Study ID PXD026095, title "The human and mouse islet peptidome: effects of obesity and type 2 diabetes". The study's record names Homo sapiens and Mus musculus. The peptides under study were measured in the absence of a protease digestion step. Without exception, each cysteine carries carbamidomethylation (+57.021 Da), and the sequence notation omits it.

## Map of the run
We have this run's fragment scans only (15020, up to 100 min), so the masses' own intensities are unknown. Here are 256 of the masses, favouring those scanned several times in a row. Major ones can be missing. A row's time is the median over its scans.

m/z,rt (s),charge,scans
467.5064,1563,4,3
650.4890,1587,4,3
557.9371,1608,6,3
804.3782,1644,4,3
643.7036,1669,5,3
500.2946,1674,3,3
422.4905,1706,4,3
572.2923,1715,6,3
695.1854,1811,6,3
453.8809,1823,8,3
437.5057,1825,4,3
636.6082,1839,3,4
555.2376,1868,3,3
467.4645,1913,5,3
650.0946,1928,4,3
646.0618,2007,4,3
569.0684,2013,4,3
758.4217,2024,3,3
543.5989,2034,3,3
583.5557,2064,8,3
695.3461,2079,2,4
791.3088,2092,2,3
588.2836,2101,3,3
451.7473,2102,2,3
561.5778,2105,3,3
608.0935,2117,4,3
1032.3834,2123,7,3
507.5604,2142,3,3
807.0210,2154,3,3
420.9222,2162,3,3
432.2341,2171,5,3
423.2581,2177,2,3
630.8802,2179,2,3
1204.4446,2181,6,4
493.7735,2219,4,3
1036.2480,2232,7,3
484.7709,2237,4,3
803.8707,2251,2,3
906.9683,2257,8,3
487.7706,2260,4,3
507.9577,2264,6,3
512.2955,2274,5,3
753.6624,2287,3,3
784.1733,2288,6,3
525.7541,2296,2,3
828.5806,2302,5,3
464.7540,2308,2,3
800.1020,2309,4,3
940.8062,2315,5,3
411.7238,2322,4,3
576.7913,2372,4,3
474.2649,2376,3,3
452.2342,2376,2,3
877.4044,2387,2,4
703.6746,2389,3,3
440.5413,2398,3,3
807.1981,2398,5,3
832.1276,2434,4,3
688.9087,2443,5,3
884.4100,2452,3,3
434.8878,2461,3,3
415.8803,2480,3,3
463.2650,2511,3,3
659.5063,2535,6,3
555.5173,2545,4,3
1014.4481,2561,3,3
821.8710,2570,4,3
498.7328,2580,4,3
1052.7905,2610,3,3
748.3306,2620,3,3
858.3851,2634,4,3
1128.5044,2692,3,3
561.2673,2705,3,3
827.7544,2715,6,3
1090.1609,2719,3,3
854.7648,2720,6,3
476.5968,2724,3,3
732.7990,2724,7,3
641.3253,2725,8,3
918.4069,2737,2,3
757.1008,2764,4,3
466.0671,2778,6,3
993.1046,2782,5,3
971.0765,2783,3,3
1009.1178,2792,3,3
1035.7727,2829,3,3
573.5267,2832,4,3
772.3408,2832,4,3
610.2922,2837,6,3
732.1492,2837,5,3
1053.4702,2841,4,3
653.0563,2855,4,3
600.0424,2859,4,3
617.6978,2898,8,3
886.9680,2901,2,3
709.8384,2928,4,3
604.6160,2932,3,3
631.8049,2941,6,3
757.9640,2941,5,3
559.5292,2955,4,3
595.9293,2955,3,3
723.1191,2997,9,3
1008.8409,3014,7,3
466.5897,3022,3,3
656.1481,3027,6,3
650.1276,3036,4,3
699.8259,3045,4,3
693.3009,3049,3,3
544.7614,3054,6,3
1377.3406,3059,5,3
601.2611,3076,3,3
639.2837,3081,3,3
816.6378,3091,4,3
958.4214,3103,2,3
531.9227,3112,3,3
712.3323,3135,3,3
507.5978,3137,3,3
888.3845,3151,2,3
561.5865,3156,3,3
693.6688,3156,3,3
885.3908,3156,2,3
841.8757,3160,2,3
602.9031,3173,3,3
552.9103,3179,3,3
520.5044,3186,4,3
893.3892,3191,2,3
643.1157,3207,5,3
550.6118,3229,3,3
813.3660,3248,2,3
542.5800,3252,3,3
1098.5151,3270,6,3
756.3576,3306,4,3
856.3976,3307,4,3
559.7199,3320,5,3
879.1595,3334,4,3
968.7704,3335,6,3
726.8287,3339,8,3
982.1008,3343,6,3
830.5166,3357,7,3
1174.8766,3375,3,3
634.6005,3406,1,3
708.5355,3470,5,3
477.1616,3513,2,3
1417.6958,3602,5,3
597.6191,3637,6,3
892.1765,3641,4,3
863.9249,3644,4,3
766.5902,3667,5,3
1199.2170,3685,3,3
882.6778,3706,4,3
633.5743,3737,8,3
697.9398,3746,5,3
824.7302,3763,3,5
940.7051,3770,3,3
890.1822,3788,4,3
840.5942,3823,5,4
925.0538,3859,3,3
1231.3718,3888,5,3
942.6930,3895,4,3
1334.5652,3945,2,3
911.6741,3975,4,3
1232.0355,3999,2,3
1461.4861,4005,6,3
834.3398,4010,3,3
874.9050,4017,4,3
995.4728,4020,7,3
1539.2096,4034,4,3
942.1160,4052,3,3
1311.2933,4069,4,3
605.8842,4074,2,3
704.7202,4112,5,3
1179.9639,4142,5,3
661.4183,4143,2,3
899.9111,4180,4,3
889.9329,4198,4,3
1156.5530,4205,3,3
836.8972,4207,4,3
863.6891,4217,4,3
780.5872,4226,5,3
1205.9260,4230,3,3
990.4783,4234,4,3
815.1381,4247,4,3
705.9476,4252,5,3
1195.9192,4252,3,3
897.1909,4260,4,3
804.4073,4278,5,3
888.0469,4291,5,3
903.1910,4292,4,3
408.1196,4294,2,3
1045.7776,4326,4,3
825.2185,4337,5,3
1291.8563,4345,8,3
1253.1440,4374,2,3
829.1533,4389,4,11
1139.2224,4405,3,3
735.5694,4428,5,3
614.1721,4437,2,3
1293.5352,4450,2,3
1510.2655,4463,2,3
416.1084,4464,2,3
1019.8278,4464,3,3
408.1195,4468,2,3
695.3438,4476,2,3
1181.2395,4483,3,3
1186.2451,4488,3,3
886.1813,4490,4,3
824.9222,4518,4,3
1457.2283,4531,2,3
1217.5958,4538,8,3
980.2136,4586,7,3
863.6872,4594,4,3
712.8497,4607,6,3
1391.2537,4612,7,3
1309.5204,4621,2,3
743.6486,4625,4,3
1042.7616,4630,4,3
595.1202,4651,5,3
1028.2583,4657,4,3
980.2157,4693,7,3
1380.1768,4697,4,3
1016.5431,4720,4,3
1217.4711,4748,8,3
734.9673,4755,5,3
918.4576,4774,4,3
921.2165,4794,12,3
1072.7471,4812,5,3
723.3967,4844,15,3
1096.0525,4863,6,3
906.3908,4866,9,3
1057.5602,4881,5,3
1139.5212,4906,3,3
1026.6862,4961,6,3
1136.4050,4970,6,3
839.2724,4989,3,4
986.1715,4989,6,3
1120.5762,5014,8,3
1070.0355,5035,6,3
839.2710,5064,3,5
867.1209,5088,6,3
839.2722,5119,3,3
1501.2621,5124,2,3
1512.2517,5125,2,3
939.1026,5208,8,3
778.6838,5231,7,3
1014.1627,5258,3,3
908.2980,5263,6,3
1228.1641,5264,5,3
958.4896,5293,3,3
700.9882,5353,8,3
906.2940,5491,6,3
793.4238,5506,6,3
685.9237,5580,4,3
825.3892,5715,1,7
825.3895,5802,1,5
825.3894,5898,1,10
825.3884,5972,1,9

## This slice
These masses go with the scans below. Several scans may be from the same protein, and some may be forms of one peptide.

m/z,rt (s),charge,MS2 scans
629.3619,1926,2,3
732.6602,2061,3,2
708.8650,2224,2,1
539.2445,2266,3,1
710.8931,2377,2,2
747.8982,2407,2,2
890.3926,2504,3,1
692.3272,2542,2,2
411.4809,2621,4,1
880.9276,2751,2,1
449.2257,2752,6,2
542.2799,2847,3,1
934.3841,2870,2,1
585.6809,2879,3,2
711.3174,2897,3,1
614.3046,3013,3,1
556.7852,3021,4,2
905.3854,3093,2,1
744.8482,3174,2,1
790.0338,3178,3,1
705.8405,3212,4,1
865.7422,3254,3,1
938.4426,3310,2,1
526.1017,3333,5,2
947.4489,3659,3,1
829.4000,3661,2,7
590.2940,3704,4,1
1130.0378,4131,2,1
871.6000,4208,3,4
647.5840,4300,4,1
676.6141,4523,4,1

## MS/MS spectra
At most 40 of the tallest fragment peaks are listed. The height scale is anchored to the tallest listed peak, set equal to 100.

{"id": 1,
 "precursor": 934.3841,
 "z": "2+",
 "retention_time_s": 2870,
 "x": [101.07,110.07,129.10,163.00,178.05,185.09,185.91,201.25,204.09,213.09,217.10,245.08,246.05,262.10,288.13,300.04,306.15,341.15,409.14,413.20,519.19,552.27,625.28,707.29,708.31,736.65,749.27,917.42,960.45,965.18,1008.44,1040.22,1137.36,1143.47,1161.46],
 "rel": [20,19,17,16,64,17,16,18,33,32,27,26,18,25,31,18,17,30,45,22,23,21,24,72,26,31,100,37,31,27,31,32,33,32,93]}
Fragment annotation: 749.27 is y6, 1161.46 is y10, 707.29 is b7, 409.14 is y3, 917.42 is b9, 1143.47 is y10-H2O, 213.09 is internal DP, 288.13 is b3-H2O, 341.15 is internal PDQ, 217.10 is b2-H2O, 245.08 is y2-NH3, 262.10 is y2, 519.19 is y4-H2O, 413.20 is internal DPLS, 101.07 is imm(Q), 306.15 is b3, 185.09 is internal DP-CO
First choice: FSASQADPLSDPDQM[+15.9949]NE
Estimated confidence: probable
From: Pro-glucagon (GCG, P01275, Homo sapiens)

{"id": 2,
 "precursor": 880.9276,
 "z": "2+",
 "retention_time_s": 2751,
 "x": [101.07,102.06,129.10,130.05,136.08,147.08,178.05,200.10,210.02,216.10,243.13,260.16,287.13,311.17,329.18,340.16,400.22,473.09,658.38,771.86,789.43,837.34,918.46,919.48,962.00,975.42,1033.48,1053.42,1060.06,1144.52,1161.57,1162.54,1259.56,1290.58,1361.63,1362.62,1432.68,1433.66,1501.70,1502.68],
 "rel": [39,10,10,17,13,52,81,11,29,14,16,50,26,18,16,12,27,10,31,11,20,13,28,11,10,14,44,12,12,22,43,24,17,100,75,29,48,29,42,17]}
Fragment annotation: 1290.58 is y10, 1361.63 is y11, 147.08 is y1, 260.16 is y2, 1432.68 is y12, 1033.48 is y8, 1161.57 is y9, 1501.70 is b13, 101.07 is imm(Q), 658.38 is y5, 918.46 is y7, 400.22 is b4, 287.13 is internal SQA, 1144.52 is y9-NH3, 789.43 is y6, 311.17 is b3-H2O, 1259.56 is b11, 130.05 is y1-NH3, 329.18 is b3, 243.13 is y2-NH3, 216.10 is internal SQ, 771.86 is y13-H2O++, 200.10 is internal QA, 102.06 is imm(E)
First choice: LSQAAEQDEMRLELQ
Estimated confidence: secure
From: Somatostatin (SST, P61278, Homo sapiens)

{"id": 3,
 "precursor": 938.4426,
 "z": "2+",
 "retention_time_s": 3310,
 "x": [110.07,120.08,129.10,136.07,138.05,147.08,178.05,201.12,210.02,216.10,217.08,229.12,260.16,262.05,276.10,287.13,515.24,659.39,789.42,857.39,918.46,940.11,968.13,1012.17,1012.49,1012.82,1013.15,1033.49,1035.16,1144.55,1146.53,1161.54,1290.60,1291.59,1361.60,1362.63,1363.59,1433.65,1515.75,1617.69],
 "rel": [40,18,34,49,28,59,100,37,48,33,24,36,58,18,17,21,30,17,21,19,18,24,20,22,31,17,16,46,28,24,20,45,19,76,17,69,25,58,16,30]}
Compared with scan 2, the neutral mass is about 115.03 Da heavier. Recurring here: that scan's y1, y2, y6, y7, y8, y9, y10 and y11. Moved by the same mass: scan 2's b4 to 515.24 (b5 here).
Fragment annotation: 147.08 is y1, 260.16 is y2, 1033.49 is y8, 1161.54 is y9, 201.12 is a2, 229.12 is b2, 515.24 is b5, 1144.55 is y9-NH3, 287.13 is internal SQA, 789.42 is y6, 1290.60 is y10, 918.46 is y7, 1361.60 is y11
First choice: DLSQAAEQDEMRLELQ
Estimated confidence: secure
From: Somatostatin (SST, P61278, Homo sapiens)

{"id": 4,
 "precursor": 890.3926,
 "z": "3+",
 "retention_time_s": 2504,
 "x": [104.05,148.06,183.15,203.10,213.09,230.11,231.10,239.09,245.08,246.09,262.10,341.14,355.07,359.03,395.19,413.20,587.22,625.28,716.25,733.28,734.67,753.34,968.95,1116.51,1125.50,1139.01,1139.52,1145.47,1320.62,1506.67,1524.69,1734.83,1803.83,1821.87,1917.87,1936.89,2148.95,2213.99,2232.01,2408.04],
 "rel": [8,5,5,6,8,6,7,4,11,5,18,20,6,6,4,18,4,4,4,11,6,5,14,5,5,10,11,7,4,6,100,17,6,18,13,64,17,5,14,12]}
Fragment annotation: 1524.69 is b14, 1936.89 is b18, 341.14 is internal PDQ, 1821.87 is b17, 413.20 is internal DPLS, 262.10 is y2, 2148.95 is b20, 1734.83 is b16, 968.95 is b18++, 2408.04 is b22, 245.08 is y2-NH3, 733.28 is y6, 1139.01 is b21++, 213.09 is b2-H2O, 104.05 is imm(M), 231.10 is b2, 1145.47 is y10, 1506.67 is b14-H2O, 1803.83 is b17-H2O, 203.10 is a2, 246.09 is internal MN, 148.06 is y1, 1320.62 is b12-H2O, 716.25 is y6-NH3, 625.28 is internal PLSDPD
First choice: TEEKSRSFSASQADPLSDPDQMNE
Estimated confidence: probable
From: Pro-glucagon (GCG, P01275, Homo sapiens)

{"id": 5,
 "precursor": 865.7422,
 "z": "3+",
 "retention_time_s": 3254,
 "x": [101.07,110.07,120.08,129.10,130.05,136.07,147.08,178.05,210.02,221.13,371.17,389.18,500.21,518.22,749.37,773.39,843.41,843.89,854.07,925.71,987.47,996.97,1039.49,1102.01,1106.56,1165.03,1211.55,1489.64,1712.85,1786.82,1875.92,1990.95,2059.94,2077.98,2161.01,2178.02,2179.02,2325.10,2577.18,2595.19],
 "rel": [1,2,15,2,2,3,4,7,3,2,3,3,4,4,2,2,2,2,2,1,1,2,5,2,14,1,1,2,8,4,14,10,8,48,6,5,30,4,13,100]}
Fragment annotation: 2595.19 is precursor, 2077.98 is y17, 2179.02 is y18, 120.08 is imm(F), 1106.56 is y9, 1875.92 is y15, 1990.95 is y16, 1712.85 is y14, 2161.01 is y18-H2O, 1039.49 is y17++, 147.08 is y1, 518.22 is b5, 500.21 is b5-H2O, 136.07 is imm(Y), 749.37 is y12++, 130.05 is y1-NH3, 1102.01 is b19++, 1489.64 is b13, 987.47 is y16-NH3++, 101.07 is imm(Q)
First choice: [-17.0265]-QGTFTSDYSKYLDSRRAQDFVQ
Estimated confidence: probable
From: Pro-glucagon (GCG, P01275, Homo sapiens)

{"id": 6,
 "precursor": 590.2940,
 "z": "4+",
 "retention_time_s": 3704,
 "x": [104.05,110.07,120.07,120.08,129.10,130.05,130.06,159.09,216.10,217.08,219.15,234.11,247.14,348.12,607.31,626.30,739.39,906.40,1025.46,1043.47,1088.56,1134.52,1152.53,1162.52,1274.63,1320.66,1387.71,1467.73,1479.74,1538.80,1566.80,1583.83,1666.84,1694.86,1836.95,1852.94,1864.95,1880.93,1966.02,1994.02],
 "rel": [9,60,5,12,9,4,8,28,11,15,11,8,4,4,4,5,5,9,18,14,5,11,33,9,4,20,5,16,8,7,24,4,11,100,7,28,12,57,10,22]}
Fragment annotation: 1694.86 is b14, 1880.93 is b15, 1852.94 is a15, 159.09 is imm(W), 1566.80 is b13, 1994.02 is b16, 1320.66 is b11, 1467.73 is b12, 217.08 is y2-NH3, 120.08 is imm(F), 216.10 is y2-H2O, 219.15 is internal FV-CO, 1966.02 is a16, 104.05 is imm(M), 234.11 is y2, 1538.80 is a13, 120.07 is y1, 247.14 is internal FV, 348.12 is y3-NH3, 607.31 is b5
First choice: SKYLDSRRAQDFVQWLMNT
Estimated confidence: probable
From: Pro-glucagon (GCG, P01275, Homo sapiens)

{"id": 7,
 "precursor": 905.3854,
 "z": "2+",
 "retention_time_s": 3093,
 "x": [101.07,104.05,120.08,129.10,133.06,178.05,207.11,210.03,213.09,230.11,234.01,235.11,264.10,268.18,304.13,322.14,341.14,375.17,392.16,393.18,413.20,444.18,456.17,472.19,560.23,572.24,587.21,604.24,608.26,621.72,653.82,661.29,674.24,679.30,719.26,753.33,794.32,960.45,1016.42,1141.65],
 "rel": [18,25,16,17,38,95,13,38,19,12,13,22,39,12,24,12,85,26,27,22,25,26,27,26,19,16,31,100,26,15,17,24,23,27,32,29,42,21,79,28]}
Fragment annotation: 604.24 is y5, 341.14 is internal PDQ, 1016.42 is y9, 794.32 is b8, 264.10 is y2, 133.06 is y1, 719.26 is y6, 587.21 is y5-NH3, 679.30 is b7, 392.16 is y3, 608.26 is b6, 375.17 is b4-H2O, 472.19 is internal PDQM, 413.20 is internal DPLS, 104.05 is imm(M), 661.29 is b7-H2O, 304.13 is b3-H2O, 235.11 is b2, 393.18 is b4, 213.09 is internal DP, 101.07 is imm(Q), 120.08 is imm(F), 207.11 is a2, 322.14 is b3
First choice: SFSASQADPLSDPDQMN
Estimated confidence: secure
From: Pro-glucagon (GCG, P01275, Homo sapiens)

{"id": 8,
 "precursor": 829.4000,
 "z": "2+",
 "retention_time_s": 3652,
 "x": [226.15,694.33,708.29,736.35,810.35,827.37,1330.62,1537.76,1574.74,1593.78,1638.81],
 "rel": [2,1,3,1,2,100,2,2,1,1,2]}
Fragment annotation: none made
First choice: unidentified

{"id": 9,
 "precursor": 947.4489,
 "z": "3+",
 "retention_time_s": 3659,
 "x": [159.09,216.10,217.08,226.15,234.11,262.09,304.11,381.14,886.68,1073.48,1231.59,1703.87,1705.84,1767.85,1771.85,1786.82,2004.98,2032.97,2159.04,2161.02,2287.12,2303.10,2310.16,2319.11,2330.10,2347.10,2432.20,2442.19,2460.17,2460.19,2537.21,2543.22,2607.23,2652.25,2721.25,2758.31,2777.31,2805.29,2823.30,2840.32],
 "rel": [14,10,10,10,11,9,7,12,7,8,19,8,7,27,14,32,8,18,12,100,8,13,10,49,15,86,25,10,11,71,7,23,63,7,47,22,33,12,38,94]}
Fragment annotation: 2161.02 is b18, 2840.32 is precursor, 2347.10 is b19, 2460.19 is b20, 2607.23 is b21, 2319.11 is a19, 2721.25 is b22, 1786.82 is b15, 1767.85 is y14, 2432.20 is a20, 2543.22 is b21-CH4SO, 2032.97 is b17, 2330.10 is b19-NH3, 159.09 is imm(W), 381.14 is y3, 2159.04 is y17, 234.11 is y2, 2310.16 is y19-CH4SO, 217.08 is y2-NH3, 216.10 is y2-H2O, 2442.19 is b20-H2O, 262.09 is internal M[+15.9949]N, 1073.48 is b9, 2004.98 is a17, 2287.12 is y18, 1703.87 is y14-CH4SO, 2537.21 is y20, 2652.25 is y21, 304.11 is b3
First choice: TSDYSKYLDSRRAQDFVQWLM[+15.9949]NT
Estimated confidence: secure
From: Pro-glucagon (GCG, P01275, Homo sapiens)

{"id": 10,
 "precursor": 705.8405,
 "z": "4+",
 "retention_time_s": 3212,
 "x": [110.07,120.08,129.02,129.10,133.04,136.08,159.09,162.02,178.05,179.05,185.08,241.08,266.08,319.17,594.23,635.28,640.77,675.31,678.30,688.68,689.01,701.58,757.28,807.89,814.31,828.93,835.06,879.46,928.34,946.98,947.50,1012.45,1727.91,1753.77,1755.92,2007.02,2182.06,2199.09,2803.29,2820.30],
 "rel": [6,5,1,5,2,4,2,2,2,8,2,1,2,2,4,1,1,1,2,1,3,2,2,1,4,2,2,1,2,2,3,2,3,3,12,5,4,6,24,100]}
Fragment annotation: 2820.30 is precursor, 1755.92 is b14, 110.07 is imm(H), 2007.02 is b16, 814.31 is y7, 136.08 is imm(Y), 594.23 is y5, 689.01 is y17+++, 1727.91 is a14, 946.98 is b15++, 319.17 is y3, 133.04 is imm(C(cam)), 928.34 is y8, 701.58 is precursor-NH3++++, 828.93 is b13++, 757.28 is y6, 688.68 is b17+++, 241.08 is b2
First choice: [-17.0265]-QEELCLARQYRLIVHNGYCDGRS
Estimated confidence: probable
From: Retinol-binding protein 4 (RBP4, P02753, Homo sapiens)

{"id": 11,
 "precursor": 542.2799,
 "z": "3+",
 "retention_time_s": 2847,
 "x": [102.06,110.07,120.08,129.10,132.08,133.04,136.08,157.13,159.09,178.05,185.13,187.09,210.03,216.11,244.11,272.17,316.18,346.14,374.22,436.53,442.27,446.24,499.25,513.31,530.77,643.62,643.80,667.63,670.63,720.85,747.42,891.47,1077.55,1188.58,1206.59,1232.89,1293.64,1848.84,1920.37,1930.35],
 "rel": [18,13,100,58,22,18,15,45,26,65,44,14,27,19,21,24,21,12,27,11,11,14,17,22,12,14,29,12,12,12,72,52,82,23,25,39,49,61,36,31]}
Fragment annotation: 120.08 is imm(F), 1077.55 is y10, 747.42 is y7, 891.47 is y9, 1293.64 is y12, 157.13 is a2, 185.13 is b2, 374.22 is y7++, 159.09 is imm(W), 1206.59 is y11, 272.17 is y2, 1188.58 is y11-H2O, 513.31 is y5, 244.11 is internal WG, 216.11 is internal WG-CO, 102.06 is imm(E), 446.24 is y9++, 110.07 is imm(H), 720.85 is y13++, 530.77 is y10-NH3++, 442.27 is y4
First choice: LAFSEWGSPHAAVPR
Estimated confidence: secure
From: Pancreatic polypeptide prohormone (PPY, P01298, Homo sapiens)

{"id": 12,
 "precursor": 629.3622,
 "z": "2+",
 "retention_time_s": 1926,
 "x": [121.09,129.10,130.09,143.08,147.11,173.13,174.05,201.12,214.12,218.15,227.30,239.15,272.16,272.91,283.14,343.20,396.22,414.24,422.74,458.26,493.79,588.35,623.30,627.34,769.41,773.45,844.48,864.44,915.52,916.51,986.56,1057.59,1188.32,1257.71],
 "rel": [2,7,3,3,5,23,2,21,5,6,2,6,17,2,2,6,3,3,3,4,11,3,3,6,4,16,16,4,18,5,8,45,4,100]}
Fragment annotation: 1257.71 is precursor, 1057.59 is y11, 173.13 is a2, 201.12 is b2, 915.52 is y9, 272.16 is b3, 773.45 is y7, 844.48 is y8, 493.79 is y10++, 986.56 is y10, 129.10 is y1-H2O, 343.20 is b4, 218.15 is y2, 147.11 is y1, 214.12 is internal AAA, 458.26 is y9++, 396.22 is b5-H2O, 422.74 is y8++, 143.08 is internal AA, 130.09 is y1-NH3, 414.24 is b5
First choice: SLAAAAGKQELAK
Estimated confidence: secure
From: Somatostatin (SST, P61278, Homo sapiens)

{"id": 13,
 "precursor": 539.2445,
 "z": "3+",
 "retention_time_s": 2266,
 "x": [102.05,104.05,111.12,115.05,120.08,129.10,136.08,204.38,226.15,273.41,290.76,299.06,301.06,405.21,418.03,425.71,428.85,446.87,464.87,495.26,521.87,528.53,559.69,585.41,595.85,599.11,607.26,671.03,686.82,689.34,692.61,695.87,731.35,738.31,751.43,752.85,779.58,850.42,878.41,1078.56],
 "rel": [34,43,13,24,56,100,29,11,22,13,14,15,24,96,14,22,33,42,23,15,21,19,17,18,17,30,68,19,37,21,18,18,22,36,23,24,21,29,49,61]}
Fragment annotation: 405.21 is y3, 607.26 is y5, 120.08 is imm(F), 878.41 is b8, 104.05 is imm(M), 686.82 is y11++, 738.31 is y6, 102.05 is imm(E), 850.42 is a8, 136.08 is imm(Y), 115.05 is b2, 731.35 is b7
First choice: GGEPRAYFMSDTRE
Estimated confidence: probable
From: Secretogranin-1 (CHGB, P05060, Homo sapiens)

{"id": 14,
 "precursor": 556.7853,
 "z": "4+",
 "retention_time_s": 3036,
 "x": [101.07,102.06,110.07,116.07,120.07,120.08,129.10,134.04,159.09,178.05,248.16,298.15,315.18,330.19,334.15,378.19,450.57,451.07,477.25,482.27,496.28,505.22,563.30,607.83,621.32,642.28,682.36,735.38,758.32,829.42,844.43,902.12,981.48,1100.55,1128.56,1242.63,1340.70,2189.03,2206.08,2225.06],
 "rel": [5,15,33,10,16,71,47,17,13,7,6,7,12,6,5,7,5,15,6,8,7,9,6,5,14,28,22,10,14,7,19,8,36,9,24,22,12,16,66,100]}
Fragment annotation: 120.08 is imm(F), 981.48 is b8, 110.07 is imm(H), 642.28 is y6, 1128.56 is b9, 844.43 is b7, 134.04 is y1, 102.06 is a1, 621.32 is b10++, 1340.70 is b11, 735.38 is b12++, 505.22 is y5, 482.27 is b4, 378.19 is y7++
First choice: ERPVFTNHFLVELHKGGED
Estimated confidence: secure
From: Neuroendocrine convertase 2 (PCSK2, P16519, Homo sapiens)

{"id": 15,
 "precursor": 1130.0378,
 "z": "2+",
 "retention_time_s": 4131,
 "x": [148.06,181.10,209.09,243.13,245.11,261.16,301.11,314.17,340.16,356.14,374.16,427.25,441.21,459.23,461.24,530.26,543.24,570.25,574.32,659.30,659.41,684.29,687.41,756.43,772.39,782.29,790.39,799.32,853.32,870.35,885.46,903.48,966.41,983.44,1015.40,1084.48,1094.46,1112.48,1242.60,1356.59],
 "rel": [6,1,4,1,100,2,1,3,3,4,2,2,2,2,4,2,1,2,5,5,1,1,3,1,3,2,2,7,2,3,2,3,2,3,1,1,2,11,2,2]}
Fragment annotation: 245.11 is y2, 148.06 is y1, 574.32 is b5, 356.14 is y3-H2O, 461.24 is b4, 687.41 is b6, 903.48 is b8, 314.17 is internal LAE, 340.16 is internal PNQ, 374.16 is y3, 1356.59 is y12, 885.46 is b8-H2O, 261.16 is b2, 427.25 is internal LAEL, 441.21 is internal PNQT, 570.25 is internal PNQTE, 243.13 is internal EL, 301.11 is internal NDA, 756.43 is b7-H2O, 684.29 is internal PNQTEN, 659.41 is a6
First choice: FLAELLSEPNQTENDALEPE
Estimated confidence: probable
From: Somatostatin (SST, P61278, Homo sapiens)

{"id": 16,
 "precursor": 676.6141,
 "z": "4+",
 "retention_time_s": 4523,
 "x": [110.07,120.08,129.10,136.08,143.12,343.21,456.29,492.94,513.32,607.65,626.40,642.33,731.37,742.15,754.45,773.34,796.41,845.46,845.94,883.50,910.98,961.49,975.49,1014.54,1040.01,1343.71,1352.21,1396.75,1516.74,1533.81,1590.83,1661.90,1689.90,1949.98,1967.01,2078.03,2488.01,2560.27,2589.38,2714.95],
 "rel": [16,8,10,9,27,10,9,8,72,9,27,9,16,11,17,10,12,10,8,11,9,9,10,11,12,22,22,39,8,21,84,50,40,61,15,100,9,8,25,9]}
Fragment annotation: 2078.03 is b18, 1590.83 is b14, 513.32 is y5, 1949.98 is b17, 1661.90 is a15, 1689.90 is b15, 1396.75 is b12, 626.40 is y6, 1352.21 is precursor++, 1533.81 is b13, 754.45 is y7, 110.07 is imm(H), 883.50 is y8, 1014.54 is y9, 773.34 is b7, 343.21 is y3, 975.49 is b17++, 845.46 is b15++, 642.33 is b11++, 910.98 is b16++, 607.65 is b16+++, 456.29 is y4
First choice: DRVSEADIQRLLHGVMEQLGIARP
Estimated confidence: secure
From: Neuroendocrine protein 7B2 (SCG5, P05408, Homo sapiens)

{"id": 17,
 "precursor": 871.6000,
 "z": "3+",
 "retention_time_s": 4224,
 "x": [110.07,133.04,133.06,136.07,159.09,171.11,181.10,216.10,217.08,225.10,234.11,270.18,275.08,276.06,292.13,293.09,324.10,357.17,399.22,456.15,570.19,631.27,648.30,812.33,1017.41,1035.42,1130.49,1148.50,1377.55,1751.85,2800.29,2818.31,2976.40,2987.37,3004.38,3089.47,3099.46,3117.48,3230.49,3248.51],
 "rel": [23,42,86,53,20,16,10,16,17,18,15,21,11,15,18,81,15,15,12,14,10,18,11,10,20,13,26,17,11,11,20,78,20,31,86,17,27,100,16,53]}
Fragment annotation: none made
First choice: unknown

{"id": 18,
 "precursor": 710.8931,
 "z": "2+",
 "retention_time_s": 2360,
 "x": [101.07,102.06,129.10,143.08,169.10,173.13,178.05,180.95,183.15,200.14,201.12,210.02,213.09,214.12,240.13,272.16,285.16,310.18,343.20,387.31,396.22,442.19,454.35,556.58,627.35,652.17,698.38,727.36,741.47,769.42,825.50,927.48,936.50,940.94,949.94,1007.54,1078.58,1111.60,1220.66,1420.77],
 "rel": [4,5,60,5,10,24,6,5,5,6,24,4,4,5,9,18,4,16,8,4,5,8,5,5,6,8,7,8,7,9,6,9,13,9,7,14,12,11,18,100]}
Relative to scan 12, the neutral mass is about 163.06 Da heavier. Recurring here: scan 12's b2, b3 and b4. Moved by the same mass: scan 12's y1 to 310.18 (y2 here), y7 to 936.50 (y8 here), y8 to 1007.54 (y9 here), y9 to 1078.58 (y10 here), y11 to 1220.66 (y12 here).
Fragment annotation: 1420.77 is precursor, 201.12 is b2, 173.13 is a2, 1220.66 is y12, 272.16 is b3, 310.18 is y2, 1007.54 is y9, 936.50 is y8, 1078.58 is y10, 1111.60 is b12, 927.48 is b10, 343.20 is b4, 396.22 is b5-H2O, 102.06 is imm(E), 214.12 is internal AAA, 101.07 is imm(Q), 285.16 is internal AAAA
First choice: SLAAAAGKQELAKY
Estimated confidence: secure
From: Somatostatin (SST, P61278, Homo sapiens)

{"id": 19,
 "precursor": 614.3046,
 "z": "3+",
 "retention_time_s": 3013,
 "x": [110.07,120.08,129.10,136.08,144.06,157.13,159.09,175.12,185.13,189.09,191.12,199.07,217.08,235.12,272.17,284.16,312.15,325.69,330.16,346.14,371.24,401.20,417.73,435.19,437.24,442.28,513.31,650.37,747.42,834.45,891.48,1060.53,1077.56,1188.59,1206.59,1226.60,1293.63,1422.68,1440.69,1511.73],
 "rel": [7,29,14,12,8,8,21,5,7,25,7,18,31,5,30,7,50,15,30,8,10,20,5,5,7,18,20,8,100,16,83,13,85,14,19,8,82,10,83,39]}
Compared with scan 11, the neutral mass is about 216.07 Da heavier. Shared peaks include that scan's y2, y4, y5, y7, y9, y10, y11 and y12. Moved by the same mass: that scan's b2 to 401.20 (b4 here).
Fragment annotation: 747.42 is y7, 1077.56 is y10, 891.48 is y9, 1440.69 is y13, 1293.63 is y12, 312.15 is b3-H2O, 1511.73 is y14, 217.08 is b2, 330.16 is b3, 272.17 is y2, 120.08 is imm(F), 189.09 is a2, 159.09 is imm(W), 401.20 is b4, 513.31 is y5, 1206.59 is y11, 199.07 is b2-H2O, 442.28 is y4, 834.45 is y8, 325.69 is y6++, 1188.59 is y11-H2O, 1060.53 is y10-NH3, 371.24 is y3, 1422.68 is y13-H2O, 650.37 is y6, 157.13 is internal LA-CO, 110.07 is imm(H), 185.13 is internal LA, 437.24 is y9-H2O++, 235.12 is internal PH, 417.73 is y8++, 175.12 is y1, 435.19 is internal AFSE
First choice: DTLAFSEWGSPHAAVPR
Estimated confidence: secure
From: Pancreatic polypeptide prohormone (PPY, P01298, Homo sapiens)

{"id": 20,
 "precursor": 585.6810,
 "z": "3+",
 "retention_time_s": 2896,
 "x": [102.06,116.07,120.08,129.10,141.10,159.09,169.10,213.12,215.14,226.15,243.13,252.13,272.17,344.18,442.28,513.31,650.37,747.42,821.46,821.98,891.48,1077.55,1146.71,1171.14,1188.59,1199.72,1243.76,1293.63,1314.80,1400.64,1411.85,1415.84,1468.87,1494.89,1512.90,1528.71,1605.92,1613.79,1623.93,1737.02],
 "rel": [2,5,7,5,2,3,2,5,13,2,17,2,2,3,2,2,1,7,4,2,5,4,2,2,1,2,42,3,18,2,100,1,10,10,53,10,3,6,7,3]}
Fragment annotation: 1411.85 is y13, 1512.90 is y14, 1243.76 is y11, 1314.80 is y12, 243.13 is b2, 215.14 is a2, 1494.89 is y14-H2O, 1623.93 is y15-H2O, 213.12 is y2, 116.07 is y1, 344.18 is b3, 102.06 is imm(E), 141.10 is internal PA-CO, 1146.71 is y10, 169.10 is internal PA
First choice: LETPAPQVPARRLLPP
Estimated confidence: secure
From: ProSAAS (PCSK1N, Q9UHG2, Homo sapiens)

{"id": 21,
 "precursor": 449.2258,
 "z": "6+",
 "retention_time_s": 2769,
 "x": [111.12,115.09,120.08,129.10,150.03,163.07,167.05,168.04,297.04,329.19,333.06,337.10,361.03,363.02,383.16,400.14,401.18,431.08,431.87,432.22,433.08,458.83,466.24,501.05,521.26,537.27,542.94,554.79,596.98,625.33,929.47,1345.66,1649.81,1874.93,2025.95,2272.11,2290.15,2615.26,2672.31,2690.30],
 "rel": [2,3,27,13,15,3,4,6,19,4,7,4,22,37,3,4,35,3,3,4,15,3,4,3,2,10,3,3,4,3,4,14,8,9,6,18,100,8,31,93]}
Fragment annotation: 2290.15 is y19, 2690.30 is precursor, 401.18 is b3, 120.08 is imm(F), 1345.66 is precursor++, 537.27 is y5, 1874.93 is y16, 2615.26 is b21, 1649.81 is b13, 2025.95 is b16, 466.24 is y4, 929.47 is y16-NH3++, 383.16 is b3-H2O, 163.07 is y2, 431.87 is b10+++, 521.26 is y9++
First choice: ERDCRVSSFRVKENFDKARFSG
Estimated confidence: probable
From: Retinol-binding protein 4 (RBP4, P02753, Homo sapiens)

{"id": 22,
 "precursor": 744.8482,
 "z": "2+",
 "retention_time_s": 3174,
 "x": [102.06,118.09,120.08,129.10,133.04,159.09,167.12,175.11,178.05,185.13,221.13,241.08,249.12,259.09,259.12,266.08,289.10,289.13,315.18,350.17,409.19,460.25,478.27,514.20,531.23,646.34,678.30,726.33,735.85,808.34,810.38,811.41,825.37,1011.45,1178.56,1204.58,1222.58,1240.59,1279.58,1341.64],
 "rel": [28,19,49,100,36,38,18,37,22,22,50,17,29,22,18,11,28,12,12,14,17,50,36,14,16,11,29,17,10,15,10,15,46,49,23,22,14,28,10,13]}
Fragment annotation: 175.11 is y2, 102.06 is imm(E), 118.09 is y1, 735.85 is precursor-H2O++, 810.38 is b9-H2O
First choice: LVGGPMDASVEEEGV
Estimated confidence: uncertain
From: Cystatin-C (CST3, P01034, Homo sapiens), if the peptide is right

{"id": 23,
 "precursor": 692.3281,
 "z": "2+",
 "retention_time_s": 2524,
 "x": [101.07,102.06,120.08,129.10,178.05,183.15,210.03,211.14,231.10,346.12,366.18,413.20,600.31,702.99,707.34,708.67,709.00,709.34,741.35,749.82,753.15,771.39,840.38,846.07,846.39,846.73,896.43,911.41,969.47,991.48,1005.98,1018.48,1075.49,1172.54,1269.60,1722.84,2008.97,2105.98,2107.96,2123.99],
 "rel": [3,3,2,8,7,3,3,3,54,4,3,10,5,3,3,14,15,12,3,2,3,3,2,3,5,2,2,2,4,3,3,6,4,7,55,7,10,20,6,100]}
Fragment annotation: 1269.60 is y12, 1172.54 is y11, 1018.48 is y9, 1075.49 is y10, 102.06 is imm(E), 707.34 is b8, 366.18 is b5, 101.07 is imm(Q)
First choice: GGPPGPLMEQMGGR
Estimated confidence: probable
From: RNA-binding protein EWS (EWSR1, Q01844, Homo sapiens)

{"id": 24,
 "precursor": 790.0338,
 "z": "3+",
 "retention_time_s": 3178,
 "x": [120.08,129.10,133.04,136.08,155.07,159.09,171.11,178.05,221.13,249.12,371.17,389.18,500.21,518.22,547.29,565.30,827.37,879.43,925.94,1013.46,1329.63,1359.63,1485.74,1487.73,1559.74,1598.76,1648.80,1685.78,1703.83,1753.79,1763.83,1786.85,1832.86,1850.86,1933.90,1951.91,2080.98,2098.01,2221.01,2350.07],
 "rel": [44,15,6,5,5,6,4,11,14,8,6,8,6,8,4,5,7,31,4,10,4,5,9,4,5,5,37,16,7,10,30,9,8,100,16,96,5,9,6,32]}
Compared with scan 5, this peptide measures about 227.13 Da lighter. Shared peaks include scan 5's b5. Moved by the same mass: scan 5's y9 to 879.43 (y7 here), y14 to 1485.74 (y12 here), y15 to 1648.80 (y13 here), y16 to 1763.83 (y14 here), y17 to 1850.86 (y15 here).
Fragment annotation: 1850.86 is y15, 1951.91 is y16, 120.08 is imm(F), 1648.80 is y13, 879.43 is y7, 1763.83 is y14, 1933.90 is y16-H2O, 221.13 is internal TF-CO, 1485.74 is y12, 1832.86 is y15-H2O, 518.22 is b5, 249.12 is internal TF, 500.21 is b5-H2O, 136.08 is imm(Y), 2080.98 is y17-H2O, 925.94 is y15++
First choice: [-17.0265]-QGTFTSDYSKYLDSRRAQDF
Estimated confidence: probable
From: Pro-glucagon (GCG, P01275, Homo sapiens)

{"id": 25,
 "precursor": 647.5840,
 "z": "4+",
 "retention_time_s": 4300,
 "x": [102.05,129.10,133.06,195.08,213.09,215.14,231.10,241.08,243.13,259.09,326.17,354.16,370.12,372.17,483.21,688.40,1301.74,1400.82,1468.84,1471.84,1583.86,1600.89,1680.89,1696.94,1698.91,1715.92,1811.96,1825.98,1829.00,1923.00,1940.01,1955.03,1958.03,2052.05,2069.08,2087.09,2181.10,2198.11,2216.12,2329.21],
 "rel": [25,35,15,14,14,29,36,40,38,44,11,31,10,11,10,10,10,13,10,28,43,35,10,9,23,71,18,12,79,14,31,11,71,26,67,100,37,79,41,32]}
Fragment annotation: 2087.09 is y18, 1829.00 is y16, 2198.11 is y19-H2O, 1715.92 is y15, 1958.03 is y17, 2069.08 is y18-H2O, 259.09 is b2, 1583.86 is y14-NH3, 2216.12 is y19, 241.08 is b2-H2O, 243.13 is internal EL, 231.10 is a2, 1600.89 is y14, 2329.21 is y20, 354.16 is b3-H2O, 215.14 is internal EL-CO, 1471.84 is y13, 102.05 is a1, 133.06 is y1, 1400.82 is y12, 372.17 is b3, 688.40 is y6, 1301.74 is y11, 483.21 is b4-H2O
First choice: EELEEELDEAVERSLKSILNKN
Estimated confidence: secure
From: Neuroendocrine convertase 2 (PCSK2, P16519, Homo sapiens)

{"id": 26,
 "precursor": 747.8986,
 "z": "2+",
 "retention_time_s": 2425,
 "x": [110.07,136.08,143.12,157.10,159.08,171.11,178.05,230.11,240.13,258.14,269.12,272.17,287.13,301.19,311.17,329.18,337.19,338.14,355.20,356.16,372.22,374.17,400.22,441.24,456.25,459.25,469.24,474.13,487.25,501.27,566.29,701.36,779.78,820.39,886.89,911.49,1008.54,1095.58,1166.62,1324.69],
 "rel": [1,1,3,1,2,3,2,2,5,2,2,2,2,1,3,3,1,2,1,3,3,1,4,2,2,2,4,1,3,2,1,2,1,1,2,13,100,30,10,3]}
Fragment annotation: 1008.54 is y10, 1095.58 is b12, 911.49 is y9, 1166.62 is y12, 240.13 is b3-H2O, 469.24 is b6-H2O, 400.22 is b5, 311.17 is b4-H2O, 487.25 is b6, 171.11 is b2, 372.22 is a5, 143.12 is a2, 1324.69 is y14, 329.18 is b4, 459.25 is a6, 701.36 is y7, 258.14 is b3, 501.27 is y5, 456.25 is y9++, 159.08 is internal SA, 230.11 is internal SAA, 272.17 is y2, 301.19 is a4, 566.29 is b7-H2O
First choice: GLSAASPPLAETGAPR
Estimated confidence: secure
From: ProSAAS (PCSK1N, Q9UHG2, Homo sapiens)

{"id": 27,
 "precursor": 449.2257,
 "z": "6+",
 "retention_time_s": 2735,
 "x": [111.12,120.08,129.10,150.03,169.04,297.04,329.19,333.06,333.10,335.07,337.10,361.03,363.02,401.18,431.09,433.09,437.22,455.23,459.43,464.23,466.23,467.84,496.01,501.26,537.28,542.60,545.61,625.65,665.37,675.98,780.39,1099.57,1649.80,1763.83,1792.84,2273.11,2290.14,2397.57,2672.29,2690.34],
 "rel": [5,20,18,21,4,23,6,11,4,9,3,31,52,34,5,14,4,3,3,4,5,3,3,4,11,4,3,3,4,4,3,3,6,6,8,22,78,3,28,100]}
Same precursor as scan 21. Recurring here: that scan's b3, b13, y4, y5 and y19.
Fragment annotation: 2290.14 is y19, 401.18 is b3, 2273.11 is y19-NH3, 120.08 is imm(F), 537.28 is y5, 1649.80 is b13, 1763.83 is b14, 466.23 is y4, 464.23 is y8++, 675.98 is b16+++, 665.37 is y6, 625.65 is y16+++, 780.39 is y7, 455.23 is y8-H2O++
First choice: ERDCRVSSFRVKENFDKARFSG
Estimated confidence: probable
From: Retinol-binding protein 4 (RBP4, P02753, Homo sapiens)

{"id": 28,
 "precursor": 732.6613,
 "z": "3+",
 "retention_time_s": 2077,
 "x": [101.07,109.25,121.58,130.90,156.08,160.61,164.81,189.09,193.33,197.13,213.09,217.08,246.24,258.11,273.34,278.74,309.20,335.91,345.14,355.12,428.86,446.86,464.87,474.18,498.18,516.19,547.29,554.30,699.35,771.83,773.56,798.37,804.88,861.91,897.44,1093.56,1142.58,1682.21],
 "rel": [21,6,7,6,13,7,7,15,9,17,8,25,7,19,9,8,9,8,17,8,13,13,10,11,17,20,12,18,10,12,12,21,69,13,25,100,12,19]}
Fragment annotation: 1093.56 is y9, 804.88 is y14++, 217.08 is b2, 897.44 is y7, 101.07 is imm(Q), 798.37 is y6, 516.19 is internal PDSSE, 258.11 is internal EQ, 554.30 is y4, 197.13 is internal PV, 345.14 is b3, 189.09 is a2, 156.08 is y1, 861.91 is y15++, 547.29 is y9++, 474.18 is b4, 213.09 is internal PD
First choice: SEQENPDSSEPVVEDERLH
Estimated confidence: secure
From: Aspartyl/asparaginyl beta-hydroxylase (ASPH, Q12797, Homo sapiens)

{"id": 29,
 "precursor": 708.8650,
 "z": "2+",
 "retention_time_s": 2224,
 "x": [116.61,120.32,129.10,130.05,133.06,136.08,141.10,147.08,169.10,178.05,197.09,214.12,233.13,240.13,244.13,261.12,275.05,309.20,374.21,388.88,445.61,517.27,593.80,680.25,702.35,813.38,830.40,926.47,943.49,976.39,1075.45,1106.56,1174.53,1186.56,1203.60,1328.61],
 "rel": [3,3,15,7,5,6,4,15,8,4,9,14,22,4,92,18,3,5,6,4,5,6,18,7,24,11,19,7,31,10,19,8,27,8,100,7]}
Fragment annotation: 1203.60 is y10, 943.49 is y8, 702.35 is y6, 233.13 is internal PY-CO, 830.40 is y7, 593.80 is y10-NH3++, 261.12 is internal PY, 214.12 is b2, 813.38 is y7-NH3, 197.09 is b2-NH3, 1106.56 is y9, 1186.56 is y10-NH3, 926.47 is y8-NH3, 374.21 is internal PYL, 136.08 is imm(Y), 517.27 is y4, 133.06 is y1
First choice: VNPYLQGQRLDN
Estimated confidence: secure
From: Neuroendocrine protein 7B2 (SCG5, P05408, Homo sapiens)

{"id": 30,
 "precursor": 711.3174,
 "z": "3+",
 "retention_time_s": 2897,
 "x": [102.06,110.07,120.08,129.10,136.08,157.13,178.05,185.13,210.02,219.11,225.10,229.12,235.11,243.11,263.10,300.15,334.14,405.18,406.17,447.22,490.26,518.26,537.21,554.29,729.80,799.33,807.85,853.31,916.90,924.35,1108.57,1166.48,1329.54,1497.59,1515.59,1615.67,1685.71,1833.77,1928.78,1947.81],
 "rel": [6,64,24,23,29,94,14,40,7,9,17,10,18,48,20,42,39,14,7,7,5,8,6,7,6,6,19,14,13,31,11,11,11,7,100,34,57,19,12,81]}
Fragment annotation: 157.13 is a2, 1947.81 is y17, 110.07 is imm(H), 1685.71 is y15, 243.11 is y2, 300.15 is b3, 185.13 is b2, 334.14 is internal DFA, 924.35 is y8, 136.08 is imm(Y), 120.08 is imm(F), 263.10 is internal DF, 807.85 is y14++, 235.11 is internal DF-CO, 225.10 is y2-H2O, 853.31 is y7, 916.90 is y16++, 1166.48 is y10, 1329.54 is y11, 229.12 is internal LD, 219.11 is internal FA, 518.26 is b5, 1497.59 is y13-H2O, 406.17 is y3, 447.22 is b4, 537.21 is y4, 729.80 is y12++, 102.06 is imm(E), 799.33 is y14-NH3++, 490.26 is a5
First choice: ALDFAVGEYNKASNDMYHS
Estimated confidence: secure
From: Cystatin-C (CST3, P01034, Homo sapiens)

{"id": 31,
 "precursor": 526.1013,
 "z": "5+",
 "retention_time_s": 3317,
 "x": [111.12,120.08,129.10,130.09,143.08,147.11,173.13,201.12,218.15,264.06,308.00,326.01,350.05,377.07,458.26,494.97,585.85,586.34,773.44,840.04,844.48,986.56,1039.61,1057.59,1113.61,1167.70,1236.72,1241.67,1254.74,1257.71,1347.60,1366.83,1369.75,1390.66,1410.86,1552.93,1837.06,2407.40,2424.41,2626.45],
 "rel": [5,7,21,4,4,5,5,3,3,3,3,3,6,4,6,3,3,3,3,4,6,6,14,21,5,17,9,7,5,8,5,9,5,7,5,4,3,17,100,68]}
Against scan 12, this peptide measures about 1368.76 Da heavier. Shared peaks include scan 12's y1, y2, y7, y8, y9++, y10 and y11.
Fragment annotation: 2424.41 is y22, 2626.45 is precursor, 1057.59 is y11, 129.10 is y1-H2O, 1257.71 is y13, 1241.67 is b10, 120.08 is imm(F), 844.48 is y8, 986.56 is y10, 458.26 is y9++, 1369.75 is b11, 147.11 is y1, 1113.61 is b9, 130.09 is y1-NH3, 143.08 is internal AA, 585.85 is y12++, 201.12 is y2-NH3, 218.15 is y2, 773.44 is y7
First choice: SDPRLRQFLQKSLAAAAGKQELAK
Estimated confidence: secure
From: Somatostatin (SST, P61278, Homo sapiens)

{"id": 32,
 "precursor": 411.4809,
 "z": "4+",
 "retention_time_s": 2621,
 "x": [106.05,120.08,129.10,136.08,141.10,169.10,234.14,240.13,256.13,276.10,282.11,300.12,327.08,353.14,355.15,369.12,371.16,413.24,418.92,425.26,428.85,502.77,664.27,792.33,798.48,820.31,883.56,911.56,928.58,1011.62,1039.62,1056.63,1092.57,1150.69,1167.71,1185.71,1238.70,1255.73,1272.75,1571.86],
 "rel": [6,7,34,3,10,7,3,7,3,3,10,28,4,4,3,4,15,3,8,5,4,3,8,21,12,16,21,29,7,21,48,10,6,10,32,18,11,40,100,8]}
Fragment annotation: 1272.75 is y10, 1255.73 is y10-NH3, 300.12 is internal PSD, 371.16 is b4, 282.11 is internal PSD-H2O, 141.10 is a2, 1571.86 is y13, 120.08 is imm(F), 169.10 is b2, 106.05 is y1, 353.14 is b4-H2O, 234.14 is y2, 256.13 is b3, 502.77 is b9-NH3++
First choice: APSDPRLRQFLQKS
Estimated confidence: probable
From: Somatostatin (SST, P61278, Homo sapiens)

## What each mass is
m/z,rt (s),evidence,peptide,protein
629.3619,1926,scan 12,SLAAAAGKQELAK,SST
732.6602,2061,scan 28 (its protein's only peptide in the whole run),SEQENPDSSEPVVEDERLH,ASPH (rests on one peptide)
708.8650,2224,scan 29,VNPYLQGQRLDN,SCG5
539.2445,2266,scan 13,GGEPRAYFMSDTRE,CHGB
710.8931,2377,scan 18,SLAAAAGKQELAKY,SST
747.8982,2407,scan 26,GLSAASPPLAETGAPR,PCSK1N
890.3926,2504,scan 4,TEEKSRSFSASQADPLSDPDQMNE,GCG
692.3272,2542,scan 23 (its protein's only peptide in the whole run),GGPPGPLMEQMGGR,EWSR1 (rests on one peptide)
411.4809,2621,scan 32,APSDPRLRQFLQKS,SST
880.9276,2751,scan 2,LSQAAEQDEMRLELQ,SST
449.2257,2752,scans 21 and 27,ERDCRVSSFRVKENFDKARFSG,RBP4
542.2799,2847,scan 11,LAFSEWGSPHAAVPR,PPY
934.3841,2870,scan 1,FSASQADPLSDPDQM[+15.9949]NE,GCG
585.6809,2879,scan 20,LETPAPQVPARRLLPP,PCSK1N
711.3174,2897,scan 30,ALDFAVGEYNKASNDMYHS,CST3
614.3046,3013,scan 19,DTLAFSEWGSPHAAVPR,PPY
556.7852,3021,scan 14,ERPVFTNHFLVELHKGGED,PCSK2
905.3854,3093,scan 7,SFSASQADPLSDPDQMN,GCG
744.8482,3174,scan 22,LVGGPMDASVEEEGV (uncertain),"CST3, if the peptide is right"
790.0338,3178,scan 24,[-17.0265]-QGTFTSDYSKYLDSRRAQDF,GCG
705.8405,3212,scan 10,[-17.0265]-QEELCLARQYRLIVHNGYCDGRS,RBP4
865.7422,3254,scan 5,[-17.0265]-QGTFTSDYSKYLDSRRAQDFVQ,GCG
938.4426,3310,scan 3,DLSQAAEQDEMRLELQ,SST
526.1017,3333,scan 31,SDPRLRQFLQKSLAAAAGKQELAK,SST
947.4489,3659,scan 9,TSDYSKYLDSRRAQDFVQWLM[+15.9949]NT,GCG
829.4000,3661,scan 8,not assigned,-
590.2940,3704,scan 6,SKYLDSRRAQDFVQWLMNT,GCG
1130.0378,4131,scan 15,FLAELLSEPNQTENDALEPE,SST
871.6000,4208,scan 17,not assigned,-
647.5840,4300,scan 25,EELEEELDEAVERSLKSILNKN,PCSK2
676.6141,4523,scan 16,DRVSEADIQRLLHGVMEQLGIARP,SCG5

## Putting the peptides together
- Scans 1, 4, 5, 6, 7, 9 and 24: 7 peptides of Pro-glucagon (GCG, P01275, Homo sapiens). These scans cover residues 26-49 and 55-81 of its 180 residues.
- Scans 2, 3, 12, 15, 18, 31 and 32: 7 peptides of Somatostatin (SST, P61278, Homo sapiens). These scans cover residues 25-87 of its 116 residues.
- Scans 10, 21 and 27: 2 peptides of Retinol-binding protein 4 (RBP4, P02753, Homo sapiens). These scans cover residues 19-40 and 174-196 of its 201 residues.
- Scans 11 and 19: 2 peptides of Pancreatic polypeptide prohormone (PPY, P01298, Homo sapiens). These scans cover residues 72-88 of its 95 residues.
- Scans 14 and 25: 2 peptides of Neuroendocrine convertase 2 (PCSK2, P16519, Homo sapiens). These scans cover residues 26-44 and 617-638 of its 638 residues.
- Scans 16 and 29: 2 peptides of Neuroendocrine protein 7B2 (SCG5, P05408, Homo sapiens). These scans cover residues 33-56 and 183-194 of its 212 residues.
- Scans 20 and 26: 2 peptides of ProSAAS (PCSK1N, Q9UHG2, Homo sapiens). These scans cover residues 42-57 and 245-260 of its 260 residues.